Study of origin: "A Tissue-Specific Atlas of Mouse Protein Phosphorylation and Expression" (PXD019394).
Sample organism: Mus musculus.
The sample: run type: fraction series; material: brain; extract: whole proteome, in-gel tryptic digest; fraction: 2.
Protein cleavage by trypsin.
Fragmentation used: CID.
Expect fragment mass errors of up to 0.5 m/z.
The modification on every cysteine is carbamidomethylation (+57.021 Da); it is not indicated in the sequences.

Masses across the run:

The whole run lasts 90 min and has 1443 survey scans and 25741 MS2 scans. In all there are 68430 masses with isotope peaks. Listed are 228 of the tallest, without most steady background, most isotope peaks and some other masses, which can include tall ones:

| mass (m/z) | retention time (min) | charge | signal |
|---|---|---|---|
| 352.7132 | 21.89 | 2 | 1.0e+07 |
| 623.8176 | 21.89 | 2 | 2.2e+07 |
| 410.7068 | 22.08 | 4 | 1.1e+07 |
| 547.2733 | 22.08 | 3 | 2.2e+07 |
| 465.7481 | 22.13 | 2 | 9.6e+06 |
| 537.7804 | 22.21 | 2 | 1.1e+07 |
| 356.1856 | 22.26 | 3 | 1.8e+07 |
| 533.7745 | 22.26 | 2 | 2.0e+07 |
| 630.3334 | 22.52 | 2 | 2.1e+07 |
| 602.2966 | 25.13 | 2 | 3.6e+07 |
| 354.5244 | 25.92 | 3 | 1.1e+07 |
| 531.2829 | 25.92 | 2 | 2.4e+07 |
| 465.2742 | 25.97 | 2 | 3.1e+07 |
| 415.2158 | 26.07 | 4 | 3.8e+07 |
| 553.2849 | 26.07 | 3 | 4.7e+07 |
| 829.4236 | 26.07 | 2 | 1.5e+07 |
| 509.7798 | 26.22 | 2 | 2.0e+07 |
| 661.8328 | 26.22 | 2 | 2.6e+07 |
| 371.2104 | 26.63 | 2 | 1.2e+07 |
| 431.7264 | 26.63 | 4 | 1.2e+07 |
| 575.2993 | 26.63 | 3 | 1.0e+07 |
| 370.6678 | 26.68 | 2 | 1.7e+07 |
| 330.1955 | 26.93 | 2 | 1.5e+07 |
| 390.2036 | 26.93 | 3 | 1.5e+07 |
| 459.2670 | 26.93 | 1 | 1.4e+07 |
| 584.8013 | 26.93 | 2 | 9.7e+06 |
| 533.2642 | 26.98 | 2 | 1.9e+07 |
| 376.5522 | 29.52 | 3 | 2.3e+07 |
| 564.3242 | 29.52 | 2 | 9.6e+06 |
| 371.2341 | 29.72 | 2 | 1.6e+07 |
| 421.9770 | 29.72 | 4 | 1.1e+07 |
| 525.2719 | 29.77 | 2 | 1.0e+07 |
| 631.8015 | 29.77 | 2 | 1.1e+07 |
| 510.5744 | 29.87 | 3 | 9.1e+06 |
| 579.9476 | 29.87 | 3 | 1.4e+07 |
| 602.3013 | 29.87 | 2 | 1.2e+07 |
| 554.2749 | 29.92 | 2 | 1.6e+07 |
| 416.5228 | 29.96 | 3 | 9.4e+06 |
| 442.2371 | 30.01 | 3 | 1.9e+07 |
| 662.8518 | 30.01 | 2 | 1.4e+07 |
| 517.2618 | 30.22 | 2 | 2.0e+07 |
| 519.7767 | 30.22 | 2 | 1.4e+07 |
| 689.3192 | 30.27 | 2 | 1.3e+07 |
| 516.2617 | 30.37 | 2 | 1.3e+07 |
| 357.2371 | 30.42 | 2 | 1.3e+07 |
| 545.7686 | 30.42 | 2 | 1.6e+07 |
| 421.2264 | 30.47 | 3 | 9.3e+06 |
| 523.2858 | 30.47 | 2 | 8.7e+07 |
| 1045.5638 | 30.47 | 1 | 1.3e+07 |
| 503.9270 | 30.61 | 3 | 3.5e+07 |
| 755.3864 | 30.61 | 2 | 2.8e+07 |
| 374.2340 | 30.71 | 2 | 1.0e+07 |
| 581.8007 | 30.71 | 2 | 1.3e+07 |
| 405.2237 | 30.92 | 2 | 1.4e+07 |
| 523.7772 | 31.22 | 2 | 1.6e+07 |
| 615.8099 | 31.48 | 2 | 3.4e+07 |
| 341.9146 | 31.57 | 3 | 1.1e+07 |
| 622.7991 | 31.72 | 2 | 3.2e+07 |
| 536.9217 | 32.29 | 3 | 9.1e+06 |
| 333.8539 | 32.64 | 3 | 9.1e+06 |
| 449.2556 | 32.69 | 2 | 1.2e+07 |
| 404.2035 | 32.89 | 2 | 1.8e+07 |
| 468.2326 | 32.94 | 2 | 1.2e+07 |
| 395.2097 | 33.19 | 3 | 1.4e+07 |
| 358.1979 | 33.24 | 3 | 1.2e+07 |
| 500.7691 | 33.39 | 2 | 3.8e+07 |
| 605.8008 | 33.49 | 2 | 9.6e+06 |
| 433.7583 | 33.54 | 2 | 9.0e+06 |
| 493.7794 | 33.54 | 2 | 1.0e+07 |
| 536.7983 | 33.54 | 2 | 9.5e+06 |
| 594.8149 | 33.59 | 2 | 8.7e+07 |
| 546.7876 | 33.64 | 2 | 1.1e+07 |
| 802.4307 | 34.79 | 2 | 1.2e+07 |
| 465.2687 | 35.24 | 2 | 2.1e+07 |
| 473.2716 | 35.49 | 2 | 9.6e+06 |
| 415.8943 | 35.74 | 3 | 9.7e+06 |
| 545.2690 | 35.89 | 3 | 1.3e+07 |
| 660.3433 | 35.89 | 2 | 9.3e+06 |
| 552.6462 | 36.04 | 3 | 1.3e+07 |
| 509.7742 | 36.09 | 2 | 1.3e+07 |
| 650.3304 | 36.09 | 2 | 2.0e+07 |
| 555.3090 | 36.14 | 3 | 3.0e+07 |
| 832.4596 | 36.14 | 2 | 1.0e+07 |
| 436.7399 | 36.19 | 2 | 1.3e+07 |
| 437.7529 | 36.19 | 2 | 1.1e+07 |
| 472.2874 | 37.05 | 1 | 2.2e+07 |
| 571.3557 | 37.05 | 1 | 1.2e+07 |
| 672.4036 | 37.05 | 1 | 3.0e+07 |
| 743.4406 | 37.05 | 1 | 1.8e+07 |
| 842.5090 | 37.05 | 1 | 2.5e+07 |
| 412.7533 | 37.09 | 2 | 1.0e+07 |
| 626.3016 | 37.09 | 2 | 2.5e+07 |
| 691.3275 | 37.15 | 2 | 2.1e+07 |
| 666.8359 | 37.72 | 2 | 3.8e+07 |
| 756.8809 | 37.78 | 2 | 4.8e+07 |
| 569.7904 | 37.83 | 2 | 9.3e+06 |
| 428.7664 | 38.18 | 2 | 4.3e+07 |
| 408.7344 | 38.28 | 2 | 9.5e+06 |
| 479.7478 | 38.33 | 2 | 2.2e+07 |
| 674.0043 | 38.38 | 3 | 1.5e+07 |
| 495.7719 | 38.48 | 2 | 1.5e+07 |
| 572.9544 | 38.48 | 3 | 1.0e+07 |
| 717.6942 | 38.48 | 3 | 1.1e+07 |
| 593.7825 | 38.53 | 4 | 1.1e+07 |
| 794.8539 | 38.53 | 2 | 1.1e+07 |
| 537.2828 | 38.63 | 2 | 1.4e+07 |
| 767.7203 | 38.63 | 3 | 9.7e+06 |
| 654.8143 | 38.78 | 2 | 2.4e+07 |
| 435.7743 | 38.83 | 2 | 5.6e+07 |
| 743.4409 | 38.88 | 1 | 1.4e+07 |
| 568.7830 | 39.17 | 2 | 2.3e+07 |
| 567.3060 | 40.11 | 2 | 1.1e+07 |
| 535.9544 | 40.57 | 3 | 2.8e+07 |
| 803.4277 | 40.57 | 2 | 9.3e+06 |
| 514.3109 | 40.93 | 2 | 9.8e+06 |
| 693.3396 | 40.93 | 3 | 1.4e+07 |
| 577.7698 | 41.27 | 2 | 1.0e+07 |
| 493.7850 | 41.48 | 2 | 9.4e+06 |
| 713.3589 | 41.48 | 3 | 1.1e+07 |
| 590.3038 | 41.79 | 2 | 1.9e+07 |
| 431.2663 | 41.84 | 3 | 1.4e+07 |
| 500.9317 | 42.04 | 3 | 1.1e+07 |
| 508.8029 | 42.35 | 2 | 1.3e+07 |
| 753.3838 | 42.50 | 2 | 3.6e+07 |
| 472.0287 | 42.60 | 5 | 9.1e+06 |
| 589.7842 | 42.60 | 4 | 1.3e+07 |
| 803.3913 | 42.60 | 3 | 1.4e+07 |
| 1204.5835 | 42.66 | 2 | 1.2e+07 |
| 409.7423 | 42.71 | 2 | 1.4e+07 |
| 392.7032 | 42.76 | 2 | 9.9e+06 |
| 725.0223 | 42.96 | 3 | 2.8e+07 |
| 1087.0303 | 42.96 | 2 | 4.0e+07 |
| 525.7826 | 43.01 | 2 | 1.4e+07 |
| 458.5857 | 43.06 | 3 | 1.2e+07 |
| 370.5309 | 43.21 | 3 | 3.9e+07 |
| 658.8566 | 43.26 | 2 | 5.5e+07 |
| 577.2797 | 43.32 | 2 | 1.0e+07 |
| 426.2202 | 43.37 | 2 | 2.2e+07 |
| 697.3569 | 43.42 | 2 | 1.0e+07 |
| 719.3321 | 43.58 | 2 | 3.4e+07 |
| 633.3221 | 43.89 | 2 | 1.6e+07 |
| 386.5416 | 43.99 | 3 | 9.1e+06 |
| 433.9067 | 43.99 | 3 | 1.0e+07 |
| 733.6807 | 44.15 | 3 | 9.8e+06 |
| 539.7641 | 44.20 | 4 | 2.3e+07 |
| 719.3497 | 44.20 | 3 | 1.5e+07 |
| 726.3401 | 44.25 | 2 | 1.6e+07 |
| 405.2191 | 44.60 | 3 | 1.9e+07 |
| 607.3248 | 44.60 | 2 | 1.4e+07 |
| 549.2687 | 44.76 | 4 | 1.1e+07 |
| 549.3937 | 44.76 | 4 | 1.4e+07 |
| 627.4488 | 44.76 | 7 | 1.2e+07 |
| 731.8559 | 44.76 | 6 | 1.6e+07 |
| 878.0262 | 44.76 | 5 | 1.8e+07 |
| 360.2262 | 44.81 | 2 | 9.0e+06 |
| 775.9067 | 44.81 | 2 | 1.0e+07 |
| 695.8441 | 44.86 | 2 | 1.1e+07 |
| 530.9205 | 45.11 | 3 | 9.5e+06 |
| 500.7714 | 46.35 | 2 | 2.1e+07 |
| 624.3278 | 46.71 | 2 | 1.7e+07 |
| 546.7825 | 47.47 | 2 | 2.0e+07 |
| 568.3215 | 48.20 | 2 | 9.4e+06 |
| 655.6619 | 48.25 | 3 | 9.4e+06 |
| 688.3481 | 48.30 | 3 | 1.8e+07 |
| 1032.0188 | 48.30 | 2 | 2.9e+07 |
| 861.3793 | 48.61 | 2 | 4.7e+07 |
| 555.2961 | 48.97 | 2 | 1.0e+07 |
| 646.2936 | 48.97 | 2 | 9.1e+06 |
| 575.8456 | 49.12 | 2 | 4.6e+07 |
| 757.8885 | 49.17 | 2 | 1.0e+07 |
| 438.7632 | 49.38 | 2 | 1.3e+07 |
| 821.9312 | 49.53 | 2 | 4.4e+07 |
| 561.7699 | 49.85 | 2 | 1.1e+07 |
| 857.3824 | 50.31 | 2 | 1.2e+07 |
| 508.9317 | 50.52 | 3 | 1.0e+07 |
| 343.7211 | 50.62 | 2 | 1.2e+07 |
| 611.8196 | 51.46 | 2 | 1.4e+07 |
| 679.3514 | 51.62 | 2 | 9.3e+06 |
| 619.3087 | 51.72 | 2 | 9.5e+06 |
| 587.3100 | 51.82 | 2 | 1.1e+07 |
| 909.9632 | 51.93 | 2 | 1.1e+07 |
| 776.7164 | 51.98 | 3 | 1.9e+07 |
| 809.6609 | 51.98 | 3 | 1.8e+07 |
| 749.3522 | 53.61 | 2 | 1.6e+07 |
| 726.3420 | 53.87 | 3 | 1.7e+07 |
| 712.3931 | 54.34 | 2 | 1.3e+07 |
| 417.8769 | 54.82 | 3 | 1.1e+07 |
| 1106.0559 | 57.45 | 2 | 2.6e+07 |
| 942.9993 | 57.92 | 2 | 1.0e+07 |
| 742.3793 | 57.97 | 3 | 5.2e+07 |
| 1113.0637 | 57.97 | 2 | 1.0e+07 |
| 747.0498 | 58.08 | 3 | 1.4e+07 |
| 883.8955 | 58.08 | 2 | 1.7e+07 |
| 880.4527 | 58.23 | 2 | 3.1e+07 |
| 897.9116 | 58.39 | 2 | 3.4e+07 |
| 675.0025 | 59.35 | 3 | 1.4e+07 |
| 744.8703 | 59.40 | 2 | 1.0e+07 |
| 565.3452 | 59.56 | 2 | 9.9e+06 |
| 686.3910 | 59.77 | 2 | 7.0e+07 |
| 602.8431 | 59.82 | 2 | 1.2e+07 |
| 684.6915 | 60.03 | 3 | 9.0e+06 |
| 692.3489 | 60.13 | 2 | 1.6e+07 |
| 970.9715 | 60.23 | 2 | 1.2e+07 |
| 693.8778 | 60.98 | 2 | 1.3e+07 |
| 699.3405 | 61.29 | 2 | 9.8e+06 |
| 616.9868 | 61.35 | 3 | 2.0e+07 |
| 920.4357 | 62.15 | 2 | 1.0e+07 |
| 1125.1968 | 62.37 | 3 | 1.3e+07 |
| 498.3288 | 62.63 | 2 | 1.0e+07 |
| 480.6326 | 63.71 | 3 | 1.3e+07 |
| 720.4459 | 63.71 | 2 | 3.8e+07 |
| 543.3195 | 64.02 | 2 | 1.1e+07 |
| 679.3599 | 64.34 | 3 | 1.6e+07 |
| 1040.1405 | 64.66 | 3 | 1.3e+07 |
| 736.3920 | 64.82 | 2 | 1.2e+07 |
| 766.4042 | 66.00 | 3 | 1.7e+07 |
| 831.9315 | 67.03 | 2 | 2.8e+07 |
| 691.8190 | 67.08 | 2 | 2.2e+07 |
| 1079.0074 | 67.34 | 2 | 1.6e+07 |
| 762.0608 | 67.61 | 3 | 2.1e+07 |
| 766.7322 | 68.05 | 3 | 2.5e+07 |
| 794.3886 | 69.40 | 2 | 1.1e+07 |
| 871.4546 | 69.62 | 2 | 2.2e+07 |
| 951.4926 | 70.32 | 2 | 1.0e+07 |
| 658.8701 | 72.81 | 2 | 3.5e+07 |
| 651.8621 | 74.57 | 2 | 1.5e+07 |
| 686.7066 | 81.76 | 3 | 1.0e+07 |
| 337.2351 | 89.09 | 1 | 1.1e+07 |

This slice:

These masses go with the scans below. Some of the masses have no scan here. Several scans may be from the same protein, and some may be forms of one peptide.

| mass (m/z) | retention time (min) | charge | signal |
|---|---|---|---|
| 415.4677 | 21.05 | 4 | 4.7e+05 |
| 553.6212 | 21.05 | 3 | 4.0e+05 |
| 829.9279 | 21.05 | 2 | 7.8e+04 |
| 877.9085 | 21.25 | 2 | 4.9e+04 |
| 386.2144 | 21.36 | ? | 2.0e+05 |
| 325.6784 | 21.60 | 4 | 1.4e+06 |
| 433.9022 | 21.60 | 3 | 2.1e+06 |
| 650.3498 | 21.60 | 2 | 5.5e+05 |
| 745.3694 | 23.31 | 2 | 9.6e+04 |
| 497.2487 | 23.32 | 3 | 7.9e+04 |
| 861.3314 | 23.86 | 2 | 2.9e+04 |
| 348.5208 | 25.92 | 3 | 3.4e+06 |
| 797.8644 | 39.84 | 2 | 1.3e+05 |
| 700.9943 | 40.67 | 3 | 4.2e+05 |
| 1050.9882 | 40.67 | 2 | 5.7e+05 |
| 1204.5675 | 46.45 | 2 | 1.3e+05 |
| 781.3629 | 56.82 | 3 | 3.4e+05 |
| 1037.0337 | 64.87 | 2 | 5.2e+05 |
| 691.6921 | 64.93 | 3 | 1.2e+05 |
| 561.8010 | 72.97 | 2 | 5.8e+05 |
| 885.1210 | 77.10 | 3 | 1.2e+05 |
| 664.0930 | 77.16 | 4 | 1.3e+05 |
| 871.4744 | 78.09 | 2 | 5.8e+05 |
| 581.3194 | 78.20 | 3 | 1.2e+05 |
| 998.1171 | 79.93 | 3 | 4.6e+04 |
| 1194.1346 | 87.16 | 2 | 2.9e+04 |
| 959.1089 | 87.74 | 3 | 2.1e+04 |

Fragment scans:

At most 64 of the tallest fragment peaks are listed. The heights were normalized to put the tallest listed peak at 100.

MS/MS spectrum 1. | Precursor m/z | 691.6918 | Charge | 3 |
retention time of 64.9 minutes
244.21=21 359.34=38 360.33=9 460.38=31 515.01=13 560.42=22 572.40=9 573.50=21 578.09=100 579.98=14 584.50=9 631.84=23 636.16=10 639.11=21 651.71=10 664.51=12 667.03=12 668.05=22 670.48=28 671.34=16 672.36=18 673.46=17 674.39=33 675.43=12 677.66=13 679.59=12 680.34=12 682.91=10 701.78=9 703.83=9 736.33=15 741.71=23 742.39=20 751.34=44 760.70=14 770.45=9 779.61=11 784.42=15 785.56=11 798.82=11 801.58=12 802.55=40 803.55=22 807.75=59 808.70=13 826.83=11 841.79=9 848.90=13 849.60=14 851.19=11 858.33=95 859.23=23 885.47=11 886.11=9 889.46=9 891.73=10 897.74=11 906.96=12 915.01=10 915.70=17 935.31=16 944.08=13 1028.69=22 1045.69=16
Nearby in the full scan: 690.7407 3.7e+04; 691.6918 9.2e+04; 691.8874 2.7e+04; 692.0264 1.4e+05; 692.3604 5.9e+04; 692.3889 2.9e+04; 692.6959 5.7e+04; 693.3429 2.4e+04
Proposed peptide: VSVSESNVLLDEEVLTDPK
Probability: 99%
Peak labels: b16^2 858.33, b15^2 807.75, b14^2 751.34, b8 802.55, y3 359.34, y4 460.38, b10 1028.69, b8 13C 803.55, y5 573.50, y2 244.21, b9 or b17^2 915.70, y9 1045.69, y10^2 579.98, y17^2 944.08, y7 801.58, y15^2 851.19, y3 13C 360.33

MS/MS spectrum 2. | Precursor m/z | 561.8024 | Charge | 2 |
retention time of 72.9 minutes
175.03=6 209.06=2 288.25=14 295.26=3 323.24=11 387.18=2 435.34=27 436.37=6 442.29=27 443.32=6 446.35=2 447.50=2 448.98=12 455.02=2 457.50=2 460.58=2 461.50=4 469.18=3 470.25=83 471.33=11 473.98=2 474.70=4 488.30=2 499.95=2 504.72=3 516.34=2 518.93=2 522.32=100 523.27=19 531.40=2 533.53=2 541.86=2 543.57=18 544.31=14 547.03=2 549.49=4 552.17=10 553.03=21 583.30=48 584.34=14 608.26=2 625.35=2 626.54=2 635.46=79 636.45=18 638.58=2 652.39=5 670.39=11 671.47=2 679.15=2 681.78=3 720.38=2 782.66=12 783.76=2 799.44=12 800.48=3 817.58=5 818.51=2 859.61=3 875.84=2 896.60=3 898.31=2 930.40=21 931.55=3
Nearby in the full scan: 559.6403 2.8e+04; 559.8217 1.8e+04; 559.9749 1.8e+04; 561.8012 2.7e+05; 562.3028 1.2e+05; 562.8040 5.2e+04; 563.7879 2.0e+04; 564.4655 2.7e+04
Proposed peptide: EPGGFLSFLR
Probability: 98%
Peak labels: y4 522.32, b5-H2O 470.25, y5 635.46, b6-H2O 583.30, y3 435.34, prec-H2O^2 553.03, y4 13C 523.27, y5 13C 636.45, b6-H2O 13C 584.34, y2 288.25, y8^2 448.98, y6 782.66, b7-H2O 670.39, b5-H2O 13C 471.33, b4-H2O 323.24, y3 13C 436.37, y1 175.03, b8-H2O 817.58, y8 896.60, b7-H2O 13C 671.47, y6 13C 783.76, b8-H2O 13C 818.51, b5 488.30

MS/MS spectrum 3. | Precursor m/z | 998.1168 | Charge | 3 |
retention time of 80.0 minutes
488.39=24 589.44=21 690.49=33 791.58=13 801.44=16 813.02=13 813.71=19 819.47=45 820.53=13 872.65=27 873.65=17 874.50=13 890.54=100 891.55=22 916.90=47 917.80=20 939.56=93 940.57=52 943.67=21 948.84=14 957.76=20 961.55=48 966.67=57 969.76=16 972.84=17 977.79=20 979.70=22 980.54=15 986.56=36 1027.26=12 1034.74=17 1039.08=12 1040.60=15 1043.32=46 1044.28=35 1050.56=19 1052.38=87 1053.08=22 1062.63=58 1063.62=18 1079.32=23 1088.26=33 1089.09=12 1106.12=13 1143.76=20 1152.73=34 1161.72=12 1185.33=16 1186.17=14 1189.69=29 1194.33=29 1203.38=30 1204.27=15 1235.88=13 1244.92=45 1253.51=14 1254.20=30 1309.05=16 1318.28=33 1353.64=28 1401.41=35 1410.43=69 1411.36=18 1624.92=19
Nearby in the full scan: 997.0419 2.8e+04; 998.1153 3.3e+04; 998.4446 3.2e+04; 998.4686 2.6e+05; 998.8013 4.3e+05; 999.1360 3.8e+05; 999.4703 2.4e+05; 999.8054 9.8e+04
Proposed peptide: DNFDIGEVCPWEVYDLTPGPMPSEPK
Probability: 90%
Peak labels: b8 890.54, y9 939.56, y18^2 1052.38, y9 13C 940.57, b20^2 1152.73, b8 13C 891.55, b9 1050.56, y23^2 1309.05, y10 1040.60

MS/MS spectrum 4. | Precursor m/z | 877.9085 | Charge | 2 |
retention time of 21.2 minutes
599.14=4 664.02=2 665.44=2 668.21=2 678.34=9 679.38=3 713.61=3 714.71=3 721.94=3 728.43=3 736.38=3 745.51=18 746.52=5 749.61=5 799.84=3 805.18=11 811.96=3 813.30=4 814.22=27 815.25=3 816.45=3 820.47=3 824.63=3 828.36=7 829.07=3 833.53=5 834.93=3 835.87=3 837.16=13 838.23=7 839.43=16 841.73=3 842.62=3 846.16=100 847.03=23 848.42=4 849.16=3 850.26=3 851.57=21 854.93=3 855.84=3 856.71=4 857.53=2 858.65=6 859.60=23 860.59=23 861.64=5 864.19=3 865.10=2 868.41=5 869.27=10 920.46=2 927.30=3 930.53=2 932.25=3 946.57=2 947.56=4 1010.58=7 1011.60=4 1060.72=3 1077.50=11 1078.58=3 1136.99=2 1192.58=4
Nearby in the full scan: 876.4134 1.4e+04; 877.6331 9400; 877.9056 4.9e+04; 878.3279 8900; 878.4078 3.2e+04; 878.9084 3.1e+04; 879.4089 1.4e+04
Proposed peptide: KSM[Oxidation]SLDM[Oxidation]GQPSQANTK
Probability: 90%
Peak labels: y15^2 814.22, y7 745.51, y10 1077.50, b15^2 or y15-H2O^2 805.18, prec-H2O^2 869.27, b6 678.34, b9 1010.58, y7 13C 746.52, b9 13C 1011.60, y11 1192.58, y7-NH3 728.43, y10 13C 1078.58, b6 13C 679.38, y9 930.53

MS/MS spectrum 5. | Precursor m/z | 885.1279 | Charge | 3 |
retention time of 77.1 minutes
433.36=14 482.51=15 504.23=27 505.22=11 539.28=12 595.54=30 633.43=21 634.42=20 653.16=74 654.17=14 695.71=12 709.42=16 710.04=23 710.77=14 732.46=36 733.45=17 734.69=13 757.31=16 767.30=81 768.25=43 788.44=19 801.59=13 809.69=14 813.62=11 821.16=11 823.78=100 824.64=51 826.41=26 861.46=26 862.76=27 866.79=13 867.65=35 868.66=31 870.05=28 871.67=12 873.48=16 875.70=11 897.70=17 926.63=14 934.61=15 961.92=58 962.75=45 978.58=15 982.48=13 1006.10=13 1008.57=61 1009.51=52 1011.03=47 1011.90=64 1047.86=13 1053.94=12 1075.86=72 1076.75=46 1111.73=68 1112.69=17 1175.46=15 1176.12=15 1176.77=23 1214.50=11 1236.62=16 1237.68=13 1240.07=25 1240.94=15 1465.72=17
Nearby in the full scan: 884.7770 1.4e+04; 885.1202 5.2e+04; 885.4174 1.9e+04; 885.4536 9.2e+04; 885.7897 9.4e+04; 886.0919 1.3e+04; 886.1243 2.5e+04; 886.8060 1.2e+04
Proposed peptide: TSDHRPVVALIDIDIFEVEAEER
Probability: 90%
Peak labels: b15^2 823.78, b14^2 767.30, b12^2 653.16, b19^2 1075.86, y8 1008.57, b17^2 961.92, b18^2 1011.03, y6 732.46, b11^2 595.54, y4 504.23, y7 861.46, b22^2 1240.07, y5 633.43, y6 13C 733.45, b13^2 709.42, y10 1236.62, b9^2 482.51, y3 433.36, y10 13C 1237.68, y4 13C 505.22

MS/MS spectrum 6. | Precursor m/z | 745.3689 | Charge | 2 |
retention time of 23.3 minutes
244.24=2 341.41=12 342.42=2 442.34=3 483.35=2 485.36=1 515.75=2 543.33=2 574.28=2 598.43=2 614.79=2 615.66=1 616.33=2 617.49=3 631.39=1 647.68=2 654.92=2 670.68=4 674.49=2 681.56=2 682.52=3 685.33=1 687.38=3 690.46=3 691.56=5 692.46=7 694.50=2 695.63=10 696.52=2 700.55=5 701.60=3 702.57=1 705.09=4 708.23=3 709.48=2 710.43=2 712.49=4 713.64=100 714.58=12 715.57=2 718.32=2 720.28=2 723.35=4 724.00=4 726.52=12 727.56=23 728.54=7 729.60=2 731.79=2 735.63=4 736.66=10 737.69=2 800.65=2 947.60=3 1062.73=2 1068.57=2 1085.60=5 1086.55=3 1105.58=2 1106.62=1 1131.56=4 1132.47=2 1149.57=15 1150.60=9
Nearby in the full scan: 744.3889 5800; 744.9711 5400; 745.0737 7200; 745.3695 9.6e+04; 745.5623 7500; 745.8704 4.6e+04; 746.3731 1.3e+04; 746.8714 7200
Proposed peptide: RQEM[Oxidation]ESGITTPPK
Probability: 99%
Peak labels: y7 713.64, b10 1149.57, y7 13C 714.58, y3 341.41, y7-H2O 695.63, prec-H2O^2 736.66, b10 13C 1150.60, b10-H2O 1131.56, b5 690.46, y4 442.34, b8 947.60, b10-H2O 13C 1132.47, y8 800.65

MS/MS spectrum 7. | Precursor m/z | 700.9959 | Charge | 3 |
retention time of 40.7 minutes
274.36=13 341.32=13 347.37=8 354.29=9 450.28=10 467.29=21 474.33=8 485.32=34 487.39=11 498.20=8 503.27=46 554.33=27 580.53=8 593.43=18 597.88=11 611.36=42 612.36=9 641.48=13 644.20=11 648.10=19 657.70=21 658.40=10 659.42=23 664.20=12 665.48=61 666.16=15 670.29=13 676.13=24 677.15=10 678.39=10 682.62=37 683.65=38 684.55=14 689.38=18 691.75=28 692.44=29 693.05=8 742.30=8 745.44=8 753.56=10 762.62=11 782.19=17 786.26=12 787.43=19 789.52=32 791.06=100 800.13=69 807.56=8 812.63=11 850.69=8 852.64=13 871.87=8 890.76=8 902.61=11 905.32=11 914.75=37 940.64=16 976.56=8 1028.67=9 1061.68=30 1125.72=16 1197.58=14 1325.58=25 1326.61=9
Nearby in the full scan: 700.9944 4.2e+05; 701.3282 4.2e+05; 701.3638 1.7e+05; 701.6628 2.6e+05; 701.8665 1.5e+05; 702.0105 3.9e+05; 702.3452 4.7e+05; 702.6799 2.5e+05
Proposed peptide: SSQSLPSDSSPQLQQEQPTG
Probability: 90%
Peak labels: b5 503.27, b17^2 914.75, b5-H2O 485.32, y6 659.42, y7 787.43, y10 1125.72, b7-NH3 670.29, y3 274.36, b15^2 786.26, y9 1028.67, b10 976.56, y14-H2O^2 742.30, b16^2 850.69

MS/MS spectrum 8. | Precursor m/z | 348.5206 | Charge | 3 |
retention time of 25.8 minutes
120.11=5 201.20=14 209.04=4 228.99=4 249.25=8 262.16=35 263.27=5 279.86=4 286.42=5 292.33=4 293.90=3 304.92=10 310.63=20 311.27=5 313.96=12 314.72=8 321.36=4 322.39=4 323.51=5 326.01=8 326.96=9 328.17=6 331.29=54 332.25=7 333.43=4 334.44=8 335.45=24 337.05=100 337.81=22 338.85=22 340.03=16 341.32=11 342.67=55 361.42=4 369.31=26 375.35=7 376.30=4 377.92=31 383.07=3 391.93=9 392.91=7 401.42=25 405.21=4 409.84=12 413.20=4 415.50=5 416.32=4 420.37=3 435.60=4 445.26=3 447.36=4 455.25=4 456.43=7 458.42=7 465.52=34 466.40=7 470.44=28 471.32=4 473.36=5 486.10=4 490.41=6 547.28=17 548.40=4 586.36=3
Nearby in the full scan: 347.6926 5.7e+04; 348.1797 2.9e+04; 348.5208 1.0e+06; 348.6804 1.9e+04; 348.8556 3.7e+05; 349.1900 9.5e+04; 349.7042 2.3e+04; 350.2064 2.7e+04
Proposed peptide: none found

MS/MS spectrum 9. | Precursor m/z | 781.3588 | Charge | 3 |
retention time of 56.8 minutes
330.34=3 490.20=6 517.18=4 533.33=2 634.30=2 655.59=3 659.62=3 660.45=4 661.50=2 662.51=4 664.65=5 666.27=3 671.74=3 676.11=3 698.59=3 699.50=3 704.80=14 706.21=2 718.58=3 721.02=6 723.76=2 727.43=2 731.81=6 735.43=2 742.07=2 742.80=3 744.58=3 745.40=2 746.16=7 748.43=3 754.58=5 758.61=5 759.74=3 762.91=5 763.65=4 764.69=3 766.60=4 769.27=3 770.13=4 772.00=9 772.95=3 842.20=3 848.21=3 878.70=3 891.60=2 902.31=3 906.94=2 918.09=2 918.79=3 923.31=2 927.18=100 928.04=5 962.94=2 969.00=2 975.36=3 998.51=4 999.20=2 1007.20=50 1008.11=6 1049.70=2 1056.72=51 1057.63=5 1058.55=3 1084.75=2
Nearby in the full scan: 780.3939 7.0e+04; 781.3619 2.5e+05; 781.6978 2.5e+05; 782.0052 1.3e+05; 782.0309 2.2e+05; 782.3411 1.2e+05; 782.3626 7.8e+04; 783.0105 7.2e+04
Proposed peptide: TEVCPWEIHSQSLLEDENR
Probability: 99%
Peak labels: y15^2 927.18, y17^2 1056.72, y16^2 1007.20, y17^3 704.80, b4 490.20, b7 902.31, y8 975.36, y4 533.33

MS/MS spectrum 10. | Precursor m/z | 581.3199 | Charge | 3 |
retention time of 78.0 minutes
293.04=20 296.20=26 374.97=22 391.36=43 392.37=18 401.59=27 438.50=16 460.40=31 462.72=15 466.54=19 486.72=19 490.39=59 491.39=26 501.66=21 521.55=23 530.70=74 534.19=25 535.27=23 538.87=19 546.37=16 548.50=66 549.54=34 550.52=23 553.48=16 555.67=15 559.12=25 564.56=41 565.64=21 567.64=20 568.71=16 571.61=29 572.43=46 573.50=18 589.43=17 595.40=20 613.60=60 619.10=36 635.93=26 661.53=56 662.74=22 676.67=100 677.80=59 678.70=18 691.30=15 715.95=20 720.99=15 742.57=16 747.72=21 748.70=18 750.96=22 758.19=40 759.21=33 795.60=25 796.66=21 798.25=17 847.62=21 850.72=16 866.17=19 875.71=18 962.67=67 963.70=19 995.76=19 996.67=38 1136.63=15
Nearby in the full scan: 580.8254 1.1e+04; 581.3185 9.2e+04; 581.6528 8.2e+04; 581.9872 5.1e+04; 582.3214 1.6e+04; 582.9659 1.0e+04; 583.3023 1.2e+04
Proposed peptide: ILYEYLAEASVVFPK
Probability: 99%
Peak labels: y6 or b12^2 676.67, y10^2 530.70, y4 490.39, y3 391.36, y4 13C 491.39, b9^2 534.19, b6 795.60, y7 747.72, b8 995.76, y5 589.43

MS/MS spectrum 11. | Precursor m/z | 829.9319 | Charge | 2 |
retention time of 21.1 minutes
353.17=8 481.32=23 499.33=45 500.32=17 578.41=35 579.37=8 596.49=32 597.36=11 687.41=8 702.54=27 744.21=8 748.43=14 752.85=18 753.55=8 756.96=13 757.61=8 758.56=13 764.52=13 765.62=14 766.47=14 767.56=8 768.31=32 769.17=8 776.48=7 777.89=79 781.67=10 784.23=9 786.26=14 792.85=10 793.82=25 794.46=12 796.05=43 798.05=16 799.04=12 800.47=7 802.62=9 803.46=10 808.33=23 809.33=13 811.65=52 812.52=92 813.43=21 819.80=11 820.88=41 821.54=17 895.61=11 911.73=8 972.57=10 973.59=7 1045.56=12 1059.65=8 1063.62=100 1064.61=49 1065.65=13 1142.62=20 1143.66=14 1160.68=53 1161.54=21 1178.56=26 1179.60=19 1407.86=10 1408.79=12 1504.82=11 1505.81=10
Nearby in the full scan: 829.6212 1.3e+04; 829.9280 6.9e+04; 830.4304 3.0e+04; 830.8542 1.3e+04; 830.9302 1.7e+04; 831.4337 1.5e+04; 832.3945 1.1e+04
Proposed peptide: GPPTKDPAHASTPPGTK
Probability: 99%
Peak labels: y11 1063.62, b12 1160.68, y11 13C 1064.61, y5 499.33, prec-H2O^2 820.88, b6-H2O 578.41, b6 596.49, y12 1178.56, b5 481.32, b12 13C 1161.54, b12-H2O 1142.62, y12 13C 1179.60, y15^2 752.85, y5 13C 500.32, b12-H2O 13C 1143.66, y8 758.56, b8 764.52, b16^2 756.96, y11-H2O 1045.56, b6 13C 597.36, y9 895.61, y15 1504.82, y15 13C 1505.81, b10 972.57, y14 1407.86, y7 687.41, b4 353.17, b11 1059.65, b10 13C 973.59

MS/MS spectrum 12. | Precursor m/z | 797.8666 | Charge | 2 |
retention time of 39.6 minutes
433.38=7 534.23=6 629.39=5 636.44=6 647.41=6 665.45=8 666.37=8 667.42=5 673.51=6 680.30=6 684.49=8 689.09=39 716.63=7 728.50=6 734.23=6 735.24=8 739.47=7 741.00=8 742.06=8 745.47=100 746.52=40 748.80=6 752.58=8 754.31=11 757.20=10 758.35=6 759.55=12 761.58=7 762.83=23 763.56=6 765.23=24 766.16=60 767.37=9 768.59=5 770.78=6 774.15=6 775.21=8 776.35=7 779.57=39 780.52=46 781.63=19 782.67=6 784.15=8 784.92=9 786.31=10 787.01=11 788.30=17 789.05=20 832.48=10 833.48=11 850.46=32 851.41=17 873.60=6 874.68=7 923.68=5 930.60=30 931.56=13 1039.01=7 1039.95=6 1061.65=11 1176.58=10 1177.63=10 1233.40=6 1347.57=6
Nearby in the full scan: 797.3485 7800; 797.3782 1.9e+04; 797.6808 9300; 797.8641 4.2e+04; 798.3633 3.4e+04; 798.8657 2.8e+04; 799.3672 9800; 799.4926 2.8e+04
Compared with scan 4, the neutral mass is about 160.08 Da lighter. Shared peaks include that scan's y7 and y9. Shifted by that mass: scan 4's b9 to 850.46 (b8 here).
Proposed peptide: SMSLDMGQPSQANTK
Probability: 99%
Peak labels: y7 745.47, y7 13C 746.52, y13^2 689.09, b8 850.46, y9 930.60, prec-H2O^2 789.05, b8 13C 851.41, y9 13C 931.56, y10 1061.65, b8-NH3 833.48, b8-H2O 832.48, y11 1176.58, b6 665.45, y4 433.38, y7-NH3 728.50, b13 1347.57, b6-H2O 647.41, b5 534.23, y8 873.60

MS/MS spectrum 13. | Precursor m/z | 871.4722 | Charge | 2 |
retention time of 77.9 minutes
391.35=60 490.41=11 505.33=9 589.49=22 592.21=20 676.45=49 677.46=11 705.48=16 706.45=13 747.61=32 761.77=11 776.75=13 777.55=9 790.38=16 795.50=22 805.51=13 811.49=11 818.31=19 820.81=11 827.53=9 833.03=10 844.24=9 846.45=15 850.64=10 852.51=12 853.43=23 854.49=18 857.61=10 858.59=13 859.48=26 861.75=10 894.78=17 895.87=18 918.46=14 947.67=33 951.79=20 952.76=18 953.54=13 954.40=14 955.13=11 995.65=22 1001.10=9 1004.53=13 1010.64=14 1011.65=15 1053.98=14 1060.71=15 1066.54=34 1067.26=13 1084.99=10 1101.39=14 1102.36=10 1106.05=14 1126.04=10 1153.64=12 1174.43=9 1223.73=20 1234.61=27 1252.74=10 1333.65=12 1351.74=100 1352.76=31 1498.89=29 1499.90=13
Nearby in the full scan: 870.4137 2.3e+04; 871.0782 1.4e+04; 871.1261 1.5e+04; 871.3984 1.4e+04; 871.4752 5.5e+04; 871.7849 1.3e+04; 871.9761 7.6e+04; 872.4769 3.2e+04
The same neutral mass as scan 10, at another charge and at about the same time. The peaks in common include scan 10's b6, b8, y3, y4, y5 and y7.
Proposed peptide: ILYEYLAEASVVFPK
Probability: 99%
Peak labels: b12 1351.74, y3 391.35, y6 676.45, b9 1066.54, y9 947.67, y7 747.61, y12 1352.76, b13 1498.89, y5 589.49, b8 995.65, b6 795.50, y11 1223.73, y10 1060.71, b13 13C 1499.90, y8-H2O 858.59, b10 1153.64, y4 490.41, y6 13C 677.46, b11 1252.74

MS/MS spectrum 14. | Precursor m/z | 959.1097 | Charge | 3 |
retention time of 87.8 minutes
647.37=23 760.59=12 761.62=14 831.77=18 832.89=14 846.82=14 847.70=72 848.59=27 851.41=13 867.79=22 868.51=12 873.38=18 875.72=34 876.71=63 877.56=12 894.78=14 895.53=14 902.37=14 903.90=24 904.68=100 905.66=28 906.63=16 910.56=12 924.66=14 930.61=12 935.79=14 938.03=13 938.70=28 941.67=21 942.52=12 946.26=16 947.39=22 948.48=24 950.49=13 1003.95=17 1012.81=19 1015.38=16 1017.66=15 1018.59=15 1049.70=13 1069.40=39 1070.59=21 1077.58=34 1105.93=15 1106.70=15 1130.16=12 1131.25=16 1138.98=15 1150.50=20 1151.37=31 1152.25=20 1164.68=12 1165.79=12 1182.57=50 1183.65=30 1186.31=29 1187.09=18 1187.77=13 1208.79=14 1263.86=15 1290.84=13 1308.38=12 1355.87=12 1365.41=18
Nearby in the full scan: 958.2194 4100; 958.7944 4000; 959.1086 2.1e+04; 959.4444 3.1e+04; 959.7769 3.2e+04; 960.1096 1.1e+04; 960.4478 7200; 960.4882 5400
Proposed peptide: YGESYLDQILN[Deamidated]GMDEELGSLEELEK
Probability: 55%
Alternative assignments: YGESYLDQILNGMDEELGSLEELEK selected as M+1 (confidence 15%)
Peak labels (best match): y8 904.68, y15^2 or y7 847.70, b10 1182.57, b9 1069.40, b10 13C 1183.65, y8 13C 905.66, y16^2 903.90, y5 647.37, b9 13C 1070.59, b24^2 1365.41, y22^2 1263.86, y9 1017.66, y13^2 761.62, y6 760.59

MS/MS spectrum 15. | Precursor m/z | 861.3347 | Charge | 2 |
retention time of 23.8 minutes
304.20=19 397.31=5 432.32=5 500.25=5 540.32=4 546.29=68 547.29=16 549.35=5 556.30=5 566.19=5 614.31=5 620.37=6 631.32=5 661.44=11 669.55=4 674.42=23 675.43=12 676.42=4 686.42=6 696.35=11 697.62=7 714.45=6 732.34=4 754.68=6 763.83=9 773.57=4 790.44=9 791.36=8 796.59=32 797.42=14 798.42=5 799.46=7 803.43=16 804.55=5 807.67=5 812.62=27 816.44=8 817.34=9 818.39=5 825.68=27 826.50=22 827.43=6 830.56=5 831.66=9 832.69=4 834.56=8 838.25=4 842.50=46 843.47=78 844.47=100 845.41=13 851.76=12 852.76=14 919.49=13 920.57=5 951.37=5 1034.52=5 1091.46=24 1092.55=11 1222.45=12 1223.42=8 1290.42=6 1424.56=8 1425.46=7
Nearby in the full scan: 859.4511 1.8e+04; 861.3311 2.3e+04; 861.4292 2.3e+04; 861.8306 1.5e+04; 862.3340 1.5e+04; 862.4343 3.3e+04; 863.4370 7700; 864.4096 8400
Proposed peptide: APESDMGDEDQDQER
Probability: 99%
Peak labels: y9^2 546.29, y9 1091.46, y2 304.20, b8 803.43, y4 547.29, y7 919.49, y10 1222.45, y9 13C 1092.55, y6 790.44, y12 1424.56, y10 13C 1223.42, y12 13C 1425.46, b12 1290.42, y3 432.32, b5 500.25, y8 1034.52, b8 13C 804.55, y7 13C 920.57, b6 631.32, b6-NH3 614.31, y11^2 669.55

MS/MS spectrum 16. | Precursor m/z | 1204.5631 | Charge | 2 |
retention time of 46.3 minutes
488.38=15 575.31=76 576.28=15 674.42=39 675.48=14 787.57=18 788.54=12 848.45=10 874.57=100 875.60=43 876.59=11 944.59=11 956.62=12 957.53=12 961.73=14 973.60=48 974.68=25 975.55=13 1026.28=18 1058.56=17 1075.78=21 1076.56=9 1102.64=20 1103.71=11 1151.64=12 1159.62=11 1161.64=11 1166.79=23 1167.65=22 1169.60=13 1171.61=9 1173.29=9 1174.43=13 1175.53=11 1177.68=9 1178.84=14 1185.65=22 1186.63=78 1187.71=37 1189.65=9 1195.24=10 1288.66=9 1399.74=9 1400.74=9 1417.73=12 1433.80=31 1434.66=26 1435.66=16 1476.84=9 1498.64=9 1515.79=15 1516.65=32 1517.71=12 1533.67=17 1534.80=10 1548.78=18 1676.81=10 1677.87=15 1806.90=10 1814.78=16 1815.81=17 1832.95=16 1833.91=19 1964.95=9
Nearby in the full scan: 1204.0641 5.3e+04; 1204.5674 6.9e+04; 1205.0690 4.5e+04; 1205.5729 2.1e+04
Proposed peptide: QEVSGTEQDTETEVSLVSGQQR selected as M+1
Probability: 65%
Alternative assignments: QEVSGTEQ[Deamidated]DTETEVSLVSGQQR (confidence 20%); Q[Deamidated]EVSGTEQDTETEVSLVSGQQR (confidence 10%)
Peak labels (best match): y8 874.57, b11-H2O or y11-NH3 1186.63, y5 575.31, y9 973.60, y8 13C 875.60, y6 674.42, b14-NH3 1516.65, y13 1433.80, b13 1434.66, y9 13C 974.68, y11-H2O 1185.65, y20^2 1075.78, y10 1102.64, b17 13C 1833.91, y7 787.57, y19^2 1026.28, y14 1548.78, b10-NH3 1058.56, b14 1533.67, b13 13C 1435.66, b17 1832.95, b14-H2O 1515.79, y5 13C 576.28, y4 488.38, y6 13C 675.48, y9-NH3 956.62, b14-NH3 13C 1517.71, y10 13C 1103.71, y15 1676.81, prec-H2O^2 1195.24, b14 13C 1534.80, b12-NH3 1288.66

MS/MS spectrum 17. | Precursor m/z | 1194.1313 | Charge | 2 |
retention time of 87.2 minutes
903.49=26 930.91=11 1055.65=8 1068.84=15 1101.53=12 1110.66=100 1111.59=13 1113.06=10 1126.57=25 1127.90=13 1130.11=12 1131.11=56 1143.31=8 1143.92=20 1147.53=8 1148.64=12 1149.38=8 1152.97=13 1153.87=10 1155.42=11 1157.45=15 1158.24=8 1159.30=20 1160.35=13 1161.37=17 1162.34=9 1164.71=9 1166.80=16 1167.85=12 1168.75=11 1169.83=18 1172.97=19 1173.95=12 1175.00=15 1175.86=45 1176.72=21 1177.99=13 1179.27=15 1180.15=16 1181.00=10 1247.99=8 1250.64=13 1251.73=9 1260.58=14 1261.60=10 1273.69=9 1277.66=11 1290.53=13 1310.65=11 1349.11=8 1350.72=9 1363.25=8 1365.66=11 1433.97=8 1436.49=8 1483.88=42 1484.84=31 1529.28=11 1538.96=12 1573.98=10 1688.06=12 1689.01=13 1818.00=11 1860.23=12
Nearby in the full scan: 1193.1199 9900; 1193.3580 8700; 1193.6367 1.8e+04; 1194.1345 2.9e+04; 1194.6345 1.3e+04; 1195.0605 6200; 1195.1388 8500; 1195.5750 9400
Proposed peptide: DIEVLEGM[Oxidation]PLFAELSGNLVPVK selected as M+1
Probability: 50%
Peak labels: y14 1483.88, y14 13C 1484.84, b8 903.49, y11 1126.57, b11 1260.58, y16 13C 1689.01, y16 1688.06, b11 13C 1261.60, y12 1273.69, y10 1055.65

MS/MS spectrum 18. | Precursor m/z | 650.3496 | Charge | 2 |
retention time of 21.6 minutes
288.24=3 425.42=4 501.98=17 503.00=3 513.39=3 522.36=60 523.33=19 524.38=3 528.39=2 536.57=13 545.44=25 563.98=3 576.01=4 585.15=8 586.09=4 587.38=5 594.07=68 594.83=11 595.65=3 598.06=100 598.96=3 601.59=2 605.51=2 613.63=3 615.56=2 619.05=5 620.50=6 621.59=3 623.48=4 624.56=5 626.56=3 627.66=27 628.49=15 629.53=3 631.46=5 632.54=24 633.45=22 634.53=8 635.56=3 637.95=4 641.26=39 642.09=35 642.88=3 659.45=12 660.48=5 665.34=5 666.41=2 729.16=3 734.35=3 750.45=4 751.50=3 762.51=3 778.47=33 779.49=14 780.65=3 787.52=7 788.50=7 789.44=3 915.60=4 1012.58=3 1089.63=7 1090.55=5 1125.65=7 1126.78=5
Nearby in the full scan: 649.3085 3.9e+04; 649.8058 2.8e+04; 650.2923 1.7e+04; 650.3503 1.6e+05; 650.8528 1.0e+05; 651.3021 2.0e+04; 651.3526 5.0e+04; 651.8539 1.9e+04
Proposed peptide: IPSSQQHPHLR
Probability: 99%
Peak labels: y10^2 594.07, y4 522.36, prec-H2O^2 641.26, b7 778.47, y9^2 545.44, y4 13C 523.33, y8^2 501.98, b7 13C 779.49, y9-H2O^2 536.57, y5 659.45, b10 1125.65, y6 787.52, y9 1089.63, y5 13C 660.48, b10 13C 1126.78, y9 13C 1090.55, a7 750.45, y3 425.42, y7 915.60, b5 513.39, b9 1012.58, y2 288.24

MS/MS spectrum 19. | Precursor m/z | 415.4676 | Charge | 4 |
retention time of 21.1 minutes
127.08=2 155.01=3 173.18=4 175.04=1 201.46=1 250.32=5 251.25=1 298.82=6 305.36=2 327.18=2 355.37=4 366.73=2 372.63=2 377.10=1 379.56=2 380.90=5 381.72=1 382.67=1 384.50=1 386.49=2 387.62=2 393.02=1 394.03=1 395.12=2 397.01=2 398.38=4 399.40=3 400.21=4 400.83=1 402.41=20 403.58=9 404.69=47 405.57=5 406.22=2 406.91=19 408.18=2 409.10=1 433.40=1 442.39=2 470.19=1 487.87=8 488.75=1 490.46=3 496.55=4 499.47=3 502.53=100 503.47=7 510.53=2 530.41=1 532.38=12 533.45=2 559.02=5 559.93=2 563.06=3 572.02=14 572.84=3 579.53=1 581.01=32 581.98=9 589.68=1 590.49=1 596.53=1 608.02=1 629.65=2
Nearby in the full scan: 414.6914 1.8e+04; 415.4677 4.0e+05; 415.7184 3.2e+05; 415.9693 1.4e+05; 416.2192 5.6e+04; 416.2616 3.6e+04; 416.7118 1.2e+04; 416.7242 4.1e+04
Proposed peptide: GPPTKDPAHASTPPGTK
Probability: 99%
Peak labels: y15^3 502.53, b12^2 581.01, y4 402.41, b12-H2O^2 572.02, y11^2 532.38, b2 155.01

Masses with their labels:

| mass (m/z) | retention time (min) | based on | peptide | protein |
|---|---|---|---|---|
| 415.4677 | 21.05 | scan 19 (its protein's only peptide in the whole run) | GPPTKDPAHASTPPGTK | Wnk2 (rests on one peptide) |
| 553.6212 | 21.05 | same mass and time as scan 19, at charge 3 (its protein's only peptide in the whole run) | GPPTKDPAHASTPPGTK | Wnk2 (rests on one peptide) |
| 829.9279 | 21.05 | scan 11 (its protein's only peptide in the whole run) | GPPTKDPAHASTPPGTK | Wnk2 (rests on one peptide) |
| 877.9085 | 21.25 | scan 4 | KSM[Oxidation]SLDM[Oxidation]GQPSQANTK | Nf1 |
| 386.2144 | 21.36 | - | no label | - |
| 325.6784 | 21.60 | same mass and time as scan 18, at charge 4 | IPSSQQHPHLR | Nf1 |
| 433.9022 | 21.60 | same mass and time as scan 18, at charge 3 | IPSSQQHPHLR | Nf1 |
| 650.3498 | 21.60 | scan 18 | IPSSQQHPHLR | Nf1 |
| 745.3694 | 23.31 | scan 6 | RQEM[Oxidation]ESGITTPPK | Nf1 |
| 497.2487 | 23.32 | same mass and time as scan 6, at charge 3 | RQEM[Oxidation]ESGITTPPK | Nf1 |
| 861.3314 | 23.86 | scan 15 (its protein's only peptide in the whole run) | APESDMGDEDQDQER | Epb41l1 (rests on one peptide) |
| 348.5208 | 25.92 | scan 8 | no label | - |
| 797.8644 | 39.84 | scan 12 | SMSLDMGQPSQANTK | Nf1 |
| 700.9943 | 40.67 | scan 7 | SSQSLPSDSSPQLQQEQPTG | Synj1 |
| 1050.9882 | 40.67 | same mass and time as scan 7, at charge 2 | SSQSLPSDSSPQLQQEQPTG | Synj1 |
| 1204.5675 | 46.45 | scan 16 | QEVSGTEQDTETEVSLVSGQQR selected as M+1 (uncertain) | Ank1 |
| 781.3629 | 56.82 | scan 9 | TEVCPWEIHSQSLLEDENR | Gpr158 |
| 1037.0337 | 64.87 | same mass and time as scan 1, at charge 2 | VSVSESNVLLDEEVLTDPK | Nf1 |
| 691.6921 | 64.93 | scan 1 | VSVSESNVLLDEEVLTDPK | Nf1 |
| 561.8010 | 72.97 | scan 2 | EPGGFLSFLR | Ank1 |
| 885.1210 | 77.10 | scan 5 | TSDHRPVVALIDIDIFEVEAEER | Synj1 |
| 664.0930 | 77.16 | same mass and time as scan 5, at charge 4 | TSDHRPVVALIDIDIFEVEAEER | Synj1 |
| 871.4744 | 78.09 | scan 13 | ILYEYLAEASVVFPK | Nf1 |
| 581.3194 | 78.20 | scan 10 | ILYEYLAEASVVFPK | Nf1 |
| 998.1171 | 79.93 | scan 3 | DNFDIGEVCPWEVYDLTPGPMPSEPK | Gpr158 |
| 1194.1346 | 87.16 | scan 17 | DIEVLEGM[Oxidation]PLFAELSGNLVPVK selected as M+1 (uncertain) | Ank1, if the peptide is right |
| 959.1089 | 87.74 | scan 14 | YGESYLDQILN[Deamidated]GMDEELGSLEELEK (uncertain) | Ank1, if the peptide is right |

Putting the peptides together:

- Scans 1, 4, 6, 10, 12, 13 and 18: 6 peptides of Neurofibromin (Nf1, Q04690). These scans cover residues 2522-2537, 2558-2570, 2586-2596, 2598-2616 and 2640-2654 of its 2841 residues.
- Scans 2 and 16: 2 peptides of Ankyrin-1 (Ank1, Q02357). These scans cover residues 1331-1340 and 1646-1667 of its 1862 residues. Scans 14 and 17 may belong here too.
- Scans 3 and 9: 2 peptides of Metabotropic glycine receptor (Gpr158, Q8C419). These scans cover residues 993-1018 and 1063-1081 of its 1200 residues.
- Scans 5 and 7: 2 peptides of Synaptojanin-1 (Synj1, Q8CHC4). These scans cover residues 856-878 and 1290-1309 of its 1574 residues.